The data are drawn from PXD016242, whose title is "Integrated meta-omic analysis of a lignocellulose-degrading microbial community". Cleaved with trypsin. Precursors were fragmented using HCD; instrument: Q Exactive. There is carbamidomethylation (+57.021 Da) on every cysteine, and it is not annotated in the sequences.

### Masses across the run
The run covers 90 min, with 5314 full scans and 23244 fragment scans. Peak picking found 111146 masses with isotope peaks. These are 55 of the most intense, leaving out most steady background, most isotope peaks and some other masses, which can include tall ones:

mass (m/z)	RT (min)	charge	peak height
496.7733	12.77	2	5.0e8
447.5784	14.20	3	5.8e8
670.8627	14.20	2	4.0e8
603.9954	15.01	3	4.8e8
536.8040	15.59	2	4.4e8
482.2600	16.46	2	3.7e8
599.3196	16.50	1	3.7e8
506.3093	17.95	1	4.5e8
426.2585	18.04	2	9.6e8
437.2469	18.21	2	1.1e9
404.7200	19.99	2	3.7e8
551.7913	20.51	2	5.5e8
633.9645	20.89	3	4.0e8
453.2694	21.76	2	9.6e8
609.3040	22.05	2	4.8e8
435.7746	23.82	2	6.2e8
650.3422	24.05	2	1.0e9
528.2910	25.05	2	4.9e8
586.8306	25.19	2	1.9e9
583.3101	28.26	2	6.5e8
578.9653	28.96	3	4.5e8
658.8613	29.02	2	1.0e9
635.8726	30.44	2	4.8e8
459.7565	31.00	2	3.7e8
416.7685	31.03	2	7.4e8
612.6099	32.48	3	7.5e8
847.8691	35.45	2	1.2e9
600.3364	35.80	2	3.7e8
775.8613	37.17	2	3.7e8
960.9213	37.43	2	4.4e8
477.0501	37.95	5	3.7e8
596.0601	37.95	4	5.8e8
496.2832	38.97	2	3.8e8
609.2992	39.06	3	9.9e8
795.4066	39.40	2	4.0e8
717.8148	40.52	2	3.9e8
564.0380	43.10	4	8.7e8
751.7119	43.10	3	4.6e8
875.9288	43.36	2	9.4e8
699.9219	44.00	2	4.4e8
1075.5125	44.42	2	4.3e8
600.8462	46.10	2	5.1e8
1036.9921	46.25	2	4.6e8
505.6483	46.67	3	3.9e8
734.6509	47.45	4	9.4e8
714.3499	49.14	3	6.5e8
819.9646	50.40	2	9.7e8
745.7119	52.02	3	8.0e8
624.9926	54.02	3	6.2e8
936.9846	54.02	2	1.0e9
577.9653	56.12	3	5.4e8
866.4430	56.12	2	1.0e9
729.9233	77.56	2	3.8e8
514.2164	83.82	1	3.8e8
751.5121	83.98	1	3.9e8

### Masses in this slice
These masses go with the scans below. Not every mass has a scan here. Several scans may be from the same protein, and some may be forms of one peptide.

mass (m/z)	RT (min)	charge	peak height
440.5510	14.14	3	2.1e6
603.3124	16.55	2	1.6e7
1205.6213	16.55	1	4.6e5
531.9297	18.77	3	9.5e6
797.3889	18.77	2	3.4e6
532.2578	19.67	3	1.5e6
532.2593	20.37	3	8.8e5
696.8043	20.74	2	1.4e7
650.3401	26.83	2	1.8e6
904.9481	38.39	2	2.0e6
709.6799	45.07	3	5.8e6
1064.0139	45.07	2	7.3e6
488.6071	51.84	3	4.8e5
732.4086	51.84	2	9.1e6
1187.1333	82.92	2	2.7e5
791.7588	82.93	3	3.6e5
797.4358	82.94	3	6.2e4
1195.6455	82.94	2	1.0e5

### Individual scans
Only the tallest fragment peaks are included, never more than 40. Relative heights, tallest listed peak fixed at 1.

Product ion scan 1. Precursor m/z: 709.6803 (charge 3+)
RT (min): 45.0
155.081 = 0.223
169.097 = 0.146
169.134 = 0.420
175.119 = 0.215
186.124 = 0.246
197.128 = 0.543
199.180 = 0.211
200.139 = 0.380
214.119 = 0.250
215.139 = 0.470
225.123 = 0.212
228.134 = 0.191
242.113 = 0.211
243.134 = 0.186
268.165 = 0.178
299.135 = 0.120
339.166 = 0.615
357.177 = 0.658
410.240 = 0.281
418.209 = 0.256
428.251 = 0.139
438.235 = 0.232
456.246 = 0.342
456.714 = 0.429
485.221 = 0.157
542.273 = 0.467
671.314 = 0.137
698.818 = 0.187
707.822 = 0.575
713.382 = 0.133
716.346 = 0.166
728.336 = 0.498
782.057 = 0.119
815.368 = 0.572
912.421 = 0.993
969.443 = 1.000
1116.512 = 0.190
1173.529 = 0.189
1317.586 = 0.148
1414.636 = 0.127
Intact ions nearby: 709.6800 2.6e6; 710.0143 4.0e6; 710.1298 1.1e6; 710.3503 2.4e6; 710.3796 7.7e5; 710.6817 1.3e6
Candidate: EINVVGTPGSGFGPSGEGYFR, 99%
Source protein: LL-diaminopimelate aminotransferase (dapL, A3DK17, Acetivibrio thermocellus)
Labelled peaks:
- y1, 175.119
- y4, 542.273
- y5, 671.314
- y6, 728.336
- y7, 815.368
- y8, 912.421
- y8^2, 456.714
- y9, 969.443
- y9^2, 485.221
- y10, 1116.512
- y11, 1173.529
- y13, 1317.586
- y14, 1414.636
- y14^2, 707.822
- b2, 243.134
- b3, 357.177
- b4, 456.246
- b7, 713.382
- y14-H2O^2, 698.818
- b2-H2O, 225.123
- b3-H2O, 339.166
- b4-H2O, 438.235
- a2, 215.139
- a4, 428.251
- internal PG, 155.081
- internal NV-CO, 186.124
- internal IN-CO, 200.139
- internal NV, 214.119
- internal IN, 228.134
- internal PGS, 242.113
- internal PGSG, 299.135

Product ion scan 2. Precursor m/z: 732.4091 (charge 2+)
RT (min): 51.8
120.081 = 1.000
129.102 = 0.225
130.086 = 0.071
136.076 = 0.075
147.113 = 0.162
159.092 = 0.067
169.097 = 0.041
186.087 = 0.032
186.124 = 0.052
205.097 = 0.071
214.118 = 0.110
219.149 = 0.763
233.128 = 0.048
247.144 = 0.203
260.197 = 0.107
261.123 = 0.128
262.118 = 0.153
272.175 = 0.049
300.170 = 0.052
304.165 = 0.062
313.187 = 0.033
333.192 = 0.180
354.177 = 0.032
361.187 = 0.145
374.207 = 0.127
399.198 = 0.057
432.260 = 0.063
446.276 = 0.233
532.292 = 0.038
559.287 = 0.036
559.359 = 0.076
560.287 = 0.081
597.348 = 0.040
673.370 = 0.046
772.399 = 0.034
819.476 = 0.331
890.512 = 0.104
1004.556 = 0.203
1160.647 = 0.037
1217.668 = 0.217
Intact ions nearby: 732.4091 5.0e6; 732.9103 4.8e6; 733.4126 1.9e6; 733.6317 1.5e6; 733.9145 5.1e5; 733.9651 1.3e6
Candidate: VFGGVNAPYIWLK, 99%
Source protein: LL-diaminopimelate aminotransferase (dapL, A3DK17, Acetivibrio thermocellus)
Labelled peaks:
- y1, 147.113
- y2, 260.197
- y3, 446.276
- y4, 559.359
- y6, 819.476
- y7, 890.512
- y8, 1004.556
- y10, 1160.647
- y11, 1217.668
- b2, 247.144
- b3, 304.165
- b4, 361.187
- y1-H2O, 129.102
- y1-NH3, 130.086
- a2, 219.149
- a4, 333.192
- internal AP, 169.097
- internal NA, 186.087
- internal VN-CO, 186.124
- internal FG, 205.097
- internal VN, 214.118
- internal PY-CO, 233.128
- internal PY, 261.123
- internal FGG, 262.118
- internal IW-CO, 272.175
- internal IW, 300.170
- internal PYI, 374.207
- internal PYIW, 560.287
- internal PYIWL, 673.370
- imm. F, 120.081
- imm. Y, 136.076
- imm. W, 159.092

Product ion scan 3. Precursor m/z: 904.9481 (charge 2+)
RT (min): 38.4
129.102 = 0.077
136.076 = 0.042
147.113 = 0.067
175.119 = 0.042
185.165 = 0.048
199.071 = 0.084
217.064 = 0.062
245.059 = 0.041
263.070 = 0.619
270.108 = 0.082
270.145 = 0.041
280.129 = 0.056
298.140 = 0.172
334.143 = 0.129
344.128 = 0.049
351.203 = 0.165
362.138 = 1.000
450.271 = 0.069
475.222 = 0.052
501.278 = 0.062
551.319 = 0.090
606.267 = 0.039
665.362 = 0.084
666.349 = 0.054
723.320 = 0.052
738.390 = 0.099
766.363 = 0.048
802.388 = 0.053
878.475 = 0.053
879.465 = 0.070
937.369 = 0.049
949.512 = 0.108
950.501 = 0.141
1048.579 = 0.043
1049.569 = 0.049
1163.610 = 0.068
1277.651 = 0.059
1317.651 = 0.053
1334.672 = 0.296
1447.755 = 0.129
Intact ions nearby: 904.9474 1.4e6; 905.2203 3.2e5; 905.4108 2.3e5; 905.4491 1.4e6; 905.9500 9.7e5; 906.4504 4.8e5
Candidate: M(+15.99)DVIGNN(+0.98)VANVNTVGFK, 55%; alternatively M(+15.99)DVIGNNVAN(+0.98)VNTVGFK, 20%; alternatively M(+15.99)DVIGNNVANVN(+0.98)TVGFK, 20%
The site of the modification is ambiguous.
Source protein: Flagellar hook protein FlgE (Cthe_0474, A3DCN3, Acetivibrio thermocellus)
Labelled peaks (top candidate):
- y1, 147.113
- y3, 351.203
- y4, 450.271
- y5, 551.319
- y6, 665.362
- y8, 878.475
- y9, 949.512
- y10, 1048.579
- y11, 1163.610
- y12, 1277.651
- y13, 1334.672
- y14, 1447.755
- b2, 263.070
- b3, 362.138
- b4, 475.222
- y1-H2O, 129.102
- y13-NH3, 1317.651
- b2-CH4SO, 199.071
- b2-H2O, 245.059
- b3-CH4SO, 298.140
- b3-H2O, 344.128
- a3, 334.143

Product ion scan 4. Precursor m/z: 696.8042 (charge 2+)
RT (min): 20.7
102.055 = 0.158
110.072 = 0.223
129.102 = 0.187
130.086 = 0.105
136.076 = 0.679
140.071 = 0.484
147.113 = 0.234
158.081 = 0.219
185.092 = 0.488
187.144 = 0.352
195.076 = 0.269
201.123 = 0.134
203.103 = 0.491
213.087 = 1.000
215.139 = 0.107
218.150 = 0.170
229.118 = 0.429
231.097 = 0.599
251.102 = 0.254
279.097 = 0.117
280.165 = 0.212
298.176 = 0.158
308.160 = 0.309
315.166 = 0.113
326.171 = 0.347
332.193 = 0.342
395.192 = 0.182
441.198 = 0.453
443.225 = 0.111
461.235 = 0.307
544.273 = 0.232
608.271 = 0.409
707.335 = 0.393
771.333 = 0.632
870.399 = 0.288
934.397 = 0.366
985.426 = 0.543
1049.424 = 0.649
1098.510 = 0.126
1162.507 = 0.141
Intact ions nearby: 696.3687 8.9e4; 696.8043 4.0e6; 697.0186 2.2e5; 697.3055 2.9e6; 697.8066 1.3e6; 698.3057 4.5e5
Candidate: ETIDYYM(+15.99)ENAK, 99%
Source protein: LL-diaminopimelate aminotransferase (dapL, A3DK17, Acetivibrio thermocellus)
Labelled peaks:
- y1, 147.113
- y2, 218.150
- y3, 332.193
- y4, 461.235
- y5, 608.271
- y6, 771.333
- y7, 934.397
- y8, 1049.424
- y9, 1162.507
- b2, 231.097
- y1-H2O, 129.102
- y1-NH3, 130.086
- y2-NH3, 201.123
- y3-NH3, 315.166
- y4-H2O, 443.225
- y5-CH4SO, 544.273
- y6-CH4SO, 707.335
- y7-CH4SO, 870.399
- y8-CH4SO, 985.426
- y9-CH4SO, 1098.510
- b2-H2O, 213.087
- b3-H2O, 326.171
- b4-H2O, 441.198
- a1, 102.055
- a2, 203.103
- internal TI-CO, 187.144
- internal TI, 215.139
- internal ID, 229.118
- internal DY-CO, 251.102
- internal DY, 279.097
- imm. Y, 136.076

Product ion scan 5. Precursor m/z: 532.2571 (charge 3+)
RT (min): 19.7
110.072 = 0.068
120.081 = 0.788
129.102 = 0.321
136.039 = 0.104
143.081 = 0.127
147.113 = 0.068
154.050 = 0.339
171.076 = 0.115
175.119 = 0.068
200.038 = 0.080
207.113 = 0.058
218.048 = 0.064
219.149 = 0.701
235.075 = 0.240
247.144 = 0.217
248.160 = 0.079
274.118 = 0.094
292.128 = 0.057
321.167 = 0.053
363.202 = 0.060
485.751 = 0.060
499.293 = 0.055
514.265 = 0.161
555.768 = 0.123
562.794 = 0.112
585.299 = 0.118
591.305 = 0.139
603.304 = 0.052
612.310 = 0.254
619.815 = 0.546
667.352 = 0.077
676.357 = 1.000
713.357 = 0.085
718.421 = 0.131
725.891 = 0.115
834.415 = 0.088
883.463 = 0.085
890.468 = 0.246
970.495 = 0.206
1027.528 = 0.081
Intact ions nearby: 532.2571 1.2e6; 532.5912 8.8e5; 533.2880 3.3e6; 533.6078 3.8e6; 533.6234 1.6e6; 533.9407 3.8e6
Candidate: SM(+15.99)FSGVSGLQAHQ(+0.98)TK, 95%
Source protein: Flagellar hook protein FlgE (Cthe_0474, A3DCN3, Acetivibrio thermocellus)
Labelled peaks:
- y1, 147.113
- y2, 248.160
- y4, 514.265
- y5, 585.299
- y6, 713.357
- y8, 883.463
- y9, 970.495
- y9^2, 485.751
- b2, 235.075
- y1-H2O, 129.102
- b2-CH4SO, 171.076
- internal FSG-H2O, 274.118
- internal FSG, 292.128
- imm. H, 110.072
- imm. F, 120.081

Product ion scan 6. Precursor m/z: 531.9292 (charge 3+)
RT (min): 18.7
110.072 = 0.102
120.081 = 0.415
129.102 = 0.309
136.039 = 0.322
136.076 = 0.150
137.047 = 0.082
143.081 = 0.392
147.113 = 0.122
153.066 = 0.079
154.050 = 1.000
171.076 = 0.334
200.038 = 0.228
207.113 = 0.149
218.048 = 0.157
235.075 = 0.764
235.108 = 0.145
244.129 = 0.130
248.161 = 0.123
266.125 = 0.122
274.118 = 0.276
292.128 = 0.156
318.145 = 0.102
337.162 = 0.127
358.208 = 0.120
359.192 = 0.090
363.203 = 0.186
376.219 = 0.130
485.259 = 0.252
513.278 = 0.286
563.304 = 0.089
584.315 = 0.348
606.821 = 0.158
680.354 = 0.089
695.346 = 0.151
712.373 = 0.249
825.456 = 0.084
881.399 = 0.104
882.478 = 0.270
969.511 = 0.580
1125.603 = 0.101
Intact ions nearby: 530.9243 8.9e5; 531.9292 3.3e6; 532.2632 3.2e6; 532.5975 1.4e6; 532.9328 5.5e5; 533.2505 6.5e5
Compared with scan 5, the neutral mass is about 0.98 Da lighter. Shared peaks include scan 5's b2, y1 and y2. Moved by the same mass: that scan's y4 to 513.278, y5 to 584.315, y6 to 712.373, y8 to 882.478, y9 to 969.511.
Candidate: SM(+15.99)FSGVSGLQAHQTK, 99%
Source protein: Flagellar hook protein FlgE (Cthe_0474, A3DCN3, Acetivibrio thermocellus)
Labelled peaks:
- y1, 147.113
- y2, 248.161
- y3, 376.219
- y4, 513.278
- y5, 584.315
- y6, 712.373
- y7, 825.456
- y8, 882.478
- y9, 969.511
- y9^2, 485.259
- y11, 1125.603
- y11^2, 563.304
- y12^2, 606.821
- y13^2, 680.354
- b2, 235.075
- y1-H2O, 129.102
- y3-H2O, 358.208
- y3-NH3, 359.192
- y6-NH3, 695.346
- b2-CH4SO, 171.076
- b3-CH4SO, 318.145
- internal FS-CO, 207.113
- internal FS, 235.108
- internal SGV, 244.129
- internal HQ, 266.125
- internal FSG-H2O, 274.118
- internal FSG, 292.128
- internal QAH, 337.162
- imm. H, 110.072
- imm. F, 120.081

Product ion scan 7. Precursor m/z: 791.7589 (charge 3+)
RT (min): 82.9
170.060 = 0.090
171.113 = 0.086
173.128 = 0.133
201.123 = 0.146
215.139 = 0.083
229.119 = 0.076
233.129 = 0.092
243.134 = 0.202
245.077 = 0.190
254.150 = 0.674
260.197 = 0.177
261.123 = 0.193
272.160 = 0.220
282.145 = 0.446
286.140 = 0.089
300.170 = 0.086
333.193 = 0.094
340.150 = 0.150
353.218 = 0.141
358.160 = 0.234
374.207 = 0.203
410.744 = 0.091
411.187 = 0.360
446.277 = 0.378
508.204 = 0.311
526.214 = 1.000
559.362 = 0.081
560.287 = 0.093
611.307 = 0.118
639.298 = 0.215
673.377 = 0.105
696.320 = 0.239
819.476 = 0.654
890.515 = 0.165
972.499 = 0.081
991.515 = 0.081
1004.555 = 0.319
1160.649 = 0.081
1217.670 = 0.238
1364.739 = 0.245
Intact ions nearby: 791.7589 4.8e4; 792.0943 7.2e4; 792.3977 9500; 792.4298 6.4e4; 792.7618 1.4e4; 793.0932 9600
Compared with scan 2, the neutral mass is about 909.45 Da heavier. Shared peaks include scan 2's y2, y3, y4, y6, y7, y8, y10 and y11.
Candidate: (-17.03)-QGLEDIGLTVFGGVNAPYIWLK, 99%
Source protein: LL-diaminopimelate aminotransferase (dapL, A3DK17, Acetivibrio thermocellus)
Labelled peaks:
- y2, 260.197
- y3, 446.277
- y4, 559.362
- y6, 819.476
- y7, 890.515
- y8, 1004.555
- y10, 1160.649
- y11, 1217.670
- y12, 1364.739
- b3, 282.145
- b4, 411.187
- b5, 526.214
- b6, 639.298
- b7, 696.320
- b5-H2O, 508.204
- b10-H2O, 991.515
- a3, 254.150
- a6, 611.307
- internal GL, 171.113
- internal TV-CO, 173.128
- internal TV, 201.123
- internal LT, 215.139
- internal DI, 229.119
- internal PY-CO, 233.129
- internal LE, 243.134
- internal ED, 245.077
- internal PY, 261.123
- internal GLT, 272.160
- internal DIG, 286.140
- internal IW, 300.170
- internal LED-H2O, 340.150
- internal LED, 358.160
- internal PYI, 374.207
- internal PYIW, 560.287

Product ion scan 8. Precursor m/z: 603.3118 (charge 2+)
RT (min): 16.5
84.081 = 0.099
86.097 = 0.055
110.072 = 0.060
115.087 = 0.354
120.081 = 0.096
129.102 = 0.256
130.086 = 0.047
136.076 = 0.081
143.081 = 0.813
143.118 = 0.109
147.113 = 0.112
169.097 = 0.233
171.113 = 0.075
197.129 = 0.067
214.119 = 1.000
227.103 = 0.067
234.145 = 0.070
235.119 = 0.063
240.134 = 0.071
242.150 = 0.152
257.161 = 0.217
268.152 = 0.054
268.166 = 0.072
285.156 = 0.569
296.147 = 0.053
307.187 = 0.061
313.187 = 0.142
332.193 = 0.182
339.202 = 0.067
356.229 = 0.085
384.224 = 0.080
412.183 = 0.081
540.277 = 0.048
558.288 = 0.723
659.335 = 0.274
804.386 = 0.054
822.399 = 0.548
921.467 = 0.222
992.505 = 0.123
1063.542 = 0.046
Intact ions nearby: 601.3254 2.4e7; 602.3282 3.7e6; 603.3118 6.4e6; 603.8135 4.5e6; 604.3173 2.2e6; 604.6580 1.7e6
Candidate: AAAAVYTPEGQK, 99%
Source protein: LL-diaminopimelate aminotransferase (dapL, A3DK17, Acetivibrio thermocellus)
Labelled peaks:
- y1, 147.113
- y3, 332.193
- y5, 558.288
- y6, 659.335
- y7, 822.399
- y8, 921.467
- y9, 992.505
- y10, 1063.542
- b2, 143.081
- b3, 214.119
- b4, 285.156
- b5, 384.224
- y1-H2O, 129.102
- y1-NH3, 130.086
- y2-H2O, 257.161
- y5-H2O, 540.277
- y7-H2O, 804.386
- a2, 115.087
- a5, 356.229
- internal AV-CO, 143.118
- internal AV, 171.113
- internal PE, 227.103
- internal AAV, 242.150
- internal AAAV, 313.187
- internal PEGQ, 412.183
- imm. K-NH3, 84.081
- imm. Y, 136.076

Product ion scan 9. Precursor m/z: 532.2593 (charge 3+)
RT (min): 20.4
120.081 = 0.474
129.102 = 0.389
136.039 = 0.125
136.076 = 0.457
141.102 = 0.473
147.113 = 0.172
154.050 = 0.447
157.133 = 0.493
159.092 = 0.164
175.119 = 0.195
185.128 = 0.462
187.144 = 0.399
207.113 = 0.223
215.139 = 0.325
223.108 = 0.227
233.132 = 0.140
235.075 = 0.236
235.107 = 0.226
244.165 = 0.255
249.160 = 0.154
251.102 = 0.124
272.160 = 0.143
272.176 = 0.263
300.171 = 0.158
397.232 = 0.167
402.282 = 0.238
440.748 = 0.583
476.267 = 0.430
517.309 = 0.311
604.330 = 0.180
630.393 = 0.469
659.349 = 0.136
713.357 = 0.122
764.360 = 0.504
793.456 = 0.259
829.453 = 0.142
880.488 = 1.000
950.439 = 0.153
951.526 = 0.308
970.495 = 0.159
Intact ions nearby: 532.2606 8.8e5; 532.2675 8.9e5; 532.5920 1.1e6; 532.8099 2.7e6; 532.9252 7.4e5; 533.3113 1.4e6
Candidate: SM(+15.99)FSGVSGLQ(+0.98)AHQTK, 35%; alternatively SM(+15.99)FSGVSGLQAHQ(+0.98)TK, 15%
The site of the modification is ambiguous.
Source protein: Flagellar hook protein FlgE (Cthe_0474, A3DCN3, Acetivibrio thermocellus), if the peptide is right
Labelled peaks (top candidate):
- y1, 147.113
- y6, 713.357
- y9, 970.495
- b2, 235.075
- y1-H2O, 129.102
- imm. F, 120.081

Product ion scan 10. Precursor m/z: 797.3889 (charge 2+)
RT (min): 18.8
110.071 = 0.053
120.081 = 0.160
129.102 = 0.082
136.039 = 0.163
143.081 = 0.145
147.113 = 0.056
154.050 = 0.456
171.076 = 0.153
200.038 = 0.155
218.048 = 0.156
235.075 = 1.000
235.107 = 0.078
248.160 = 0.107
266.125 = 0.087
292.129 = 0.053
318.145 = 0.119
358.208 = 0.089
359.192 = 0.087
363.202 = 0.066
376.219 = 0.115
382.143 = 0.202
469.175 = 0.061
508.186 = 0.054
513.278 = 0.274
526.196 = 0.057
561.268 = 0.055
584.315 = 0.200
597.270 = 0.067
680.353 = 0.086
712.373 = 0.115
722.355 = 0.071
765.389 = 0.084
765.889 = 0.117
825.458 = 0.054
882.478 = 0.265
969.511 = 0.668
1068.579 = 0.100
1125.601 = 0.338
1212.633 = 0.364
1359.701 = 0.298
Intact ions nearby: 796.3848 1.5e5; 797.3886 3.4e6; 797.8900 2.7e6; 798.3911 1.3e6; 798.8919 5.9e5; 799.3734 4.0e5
Same neutral mass as scan 6, in a different charge state and at about the same time. Shared peaks include that scan's y4, y5, y6, y7, y8, y9, y11 and y13^2.
Candidate: SM(+15.99)FSGVSGLQAHQTK, 99%
Source protein: Flagellar hook protein FlgE (Cthe_0474, A3DCN3, Acetivibrio thermocellus)
Labelled peaks:
- y1, 147.113
- y2, 248.160
- y3, 376.219
- y4, 513.278
- y5, 584.315
- y6, 712.373
- y7, 825.458
- y8, 882.478
- y9, 969.511
- y10, 1068.579
- y11, 1125.601
- y12, 1212.633
- y13, 1359.701
- y13^2, 680.353
- b2, 235.075
- b3, 382.143
- b4, 469.175
- b5, 526.196
- y1-H2O, 129.102
- y3-H2O, 358.208
- y3-NH3, 359.192
- b2-CH4SO, 171.076
- b3-CH4SO, 318.145
- b5-H2O, 508.186
- b6-CH4SO, 561.268
- prec-CH4SO^2, 765.389
- internal FS, 235.107
- internal HQ, 266.125
- internal FSG, 292.129
- imm. H, 110.071
- imm. F, 120.081
- prec-CH4SO^2+i, 765.889

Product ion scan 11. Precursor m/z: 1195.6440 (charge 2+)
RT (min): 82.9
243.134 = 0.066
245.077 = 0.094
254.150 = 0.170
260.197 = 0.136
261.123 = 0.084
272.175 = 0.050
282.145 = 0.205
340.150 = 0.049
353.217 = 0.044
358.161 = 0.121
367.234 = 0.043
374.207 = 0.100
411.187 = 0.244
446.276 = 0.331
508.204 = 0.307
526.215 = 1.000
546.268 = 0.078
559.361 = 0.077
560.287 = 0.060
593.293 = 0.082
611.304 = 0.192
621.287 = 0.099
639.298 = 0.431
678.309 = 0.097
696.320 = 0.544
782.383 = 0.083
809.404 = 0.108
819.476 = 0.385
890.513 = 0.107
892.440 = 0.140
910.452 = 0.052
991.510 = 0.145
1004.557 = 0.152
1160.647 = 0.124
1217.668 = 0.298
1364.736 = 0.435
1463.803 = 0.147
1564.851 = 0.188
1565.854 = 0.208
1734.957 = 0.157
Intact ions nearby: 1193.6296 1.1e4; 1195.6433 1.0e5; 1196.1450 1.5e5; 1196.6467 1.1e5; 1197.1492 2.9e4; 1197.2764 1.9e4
Against scan 7, the neutral mass is about 17.02 Da heavier. The peaks in common include scan 7's y3, y4, y6, y7, y8, y10, y11 and y12.
Candidate: QGLEDIGLTVFGGVNAPYIWLK, 99%
Source protein: LL-diaminopimelate aminotransferase (dapL, A3DK17, Acetivibrio thermocellus)
Labelled peaks:
- y2, 260.197
- y3, 446.276
- y4, 559.361
- y6, 819.476
- y7, 890.513
- y8, 1004.557
- y10, 1160.647
- y11, 1217.668
- y12, 1364.736
- y13, 1463.803
- y14, 1564.851
- y16, 1734.957
- b3-NH3, 282.145
- b4-NH3, 411.187
- b5-NH3, 526.215
- b6-NH3, 639.298
- b7-NH3, 696.320
- b8-NH3, 809.404
- b9-NH3, 910.452
- internal LE, 243.134
- internal ED, 245.077
- internal PY, 261.123
- internal LED-H2O, 340.150
- internal LED, 358.161
- internal PYI, 374.207
- internal PYIW, 560.287
- y14+i, 1565.854

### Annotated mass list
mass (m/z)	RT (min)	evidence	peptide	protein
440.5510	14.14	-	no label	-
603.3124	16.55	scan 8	AAAAVYTPEGQK	dapL
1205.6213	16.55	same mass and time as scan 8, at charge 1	AAAAVYTPEGQK	dapL
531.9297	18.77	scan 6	SM(+15.99)FSGVSGLQAHQTK	Flagellar hook protein FlgE (A3DCN3)
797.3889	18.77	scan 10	SM(+15.99)FSGVSGLQAHQTK	Flagellar hook protein FlgE (A3DCN3)
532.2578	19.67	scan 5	SM(+15.99)FSGVSGLQAHQ(+0.98)TK	Flagellar hook protein FlgE (A3DCN3)
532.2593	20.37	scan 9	SM(+15.99)FSGVSGLQ(+0.98)AHQTK (only a guess)	Flagellar hook protein FlgE (A3DCN3), if the peptide is right
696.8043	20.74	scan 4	ETIDYYM(+15.99)ENAK	dapL
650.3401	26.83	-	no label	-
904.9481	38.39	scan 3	M(+15.99)DVIGNN(+0.98)VANVNTVGFK (site uncertain)	Flagellar hook protein FlgE (A3DCN3)
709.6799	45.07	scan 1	EINVVGTPGSGFGPSGEGYFR	dapL
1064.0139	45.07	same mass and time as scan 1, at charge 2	EINVVGTPGSGFGPSGEGYFR	dapL
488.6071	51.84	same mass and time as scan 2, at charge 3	VFGGVNAPYIWLK	dapL
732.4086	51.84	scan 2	VFGGVNAPYIWLK	dapL
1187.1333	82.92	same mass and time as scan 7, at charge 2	(-17.03)-QGLEDIGLTVFGGVNAPYIWLK	dapL
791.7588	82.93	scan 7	(-17.03)-QGLEDIGLTVFGGVNAPYIWLK	dapL
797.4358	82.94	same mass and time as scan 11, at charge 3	QGLEDIGLTVFGGVNAPYIWLK	dapL
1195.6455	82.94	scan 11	QGLEDIGLTVFGGVNAPYIWLK	dapL

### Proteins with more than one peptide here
- Scans 1, 2, 4, 7, 8 and 11: 5 peptides of LL-diaminopimelate aminotransferase (dapL, A3DK17, Acetivibrio thermocellus). These scans cover residues 301-312, 316-326, 330-351 and 368-388 of its 410 residues.
- Scans 3, 5, 6 and 10: 2 peptides of Flagellar hook protein FlgE (Cthe_0474, A3DCN3, Acetivibrio thermocellus). These scans cover residues 4-35 of its 440 residues. Scan 9 may belong here too.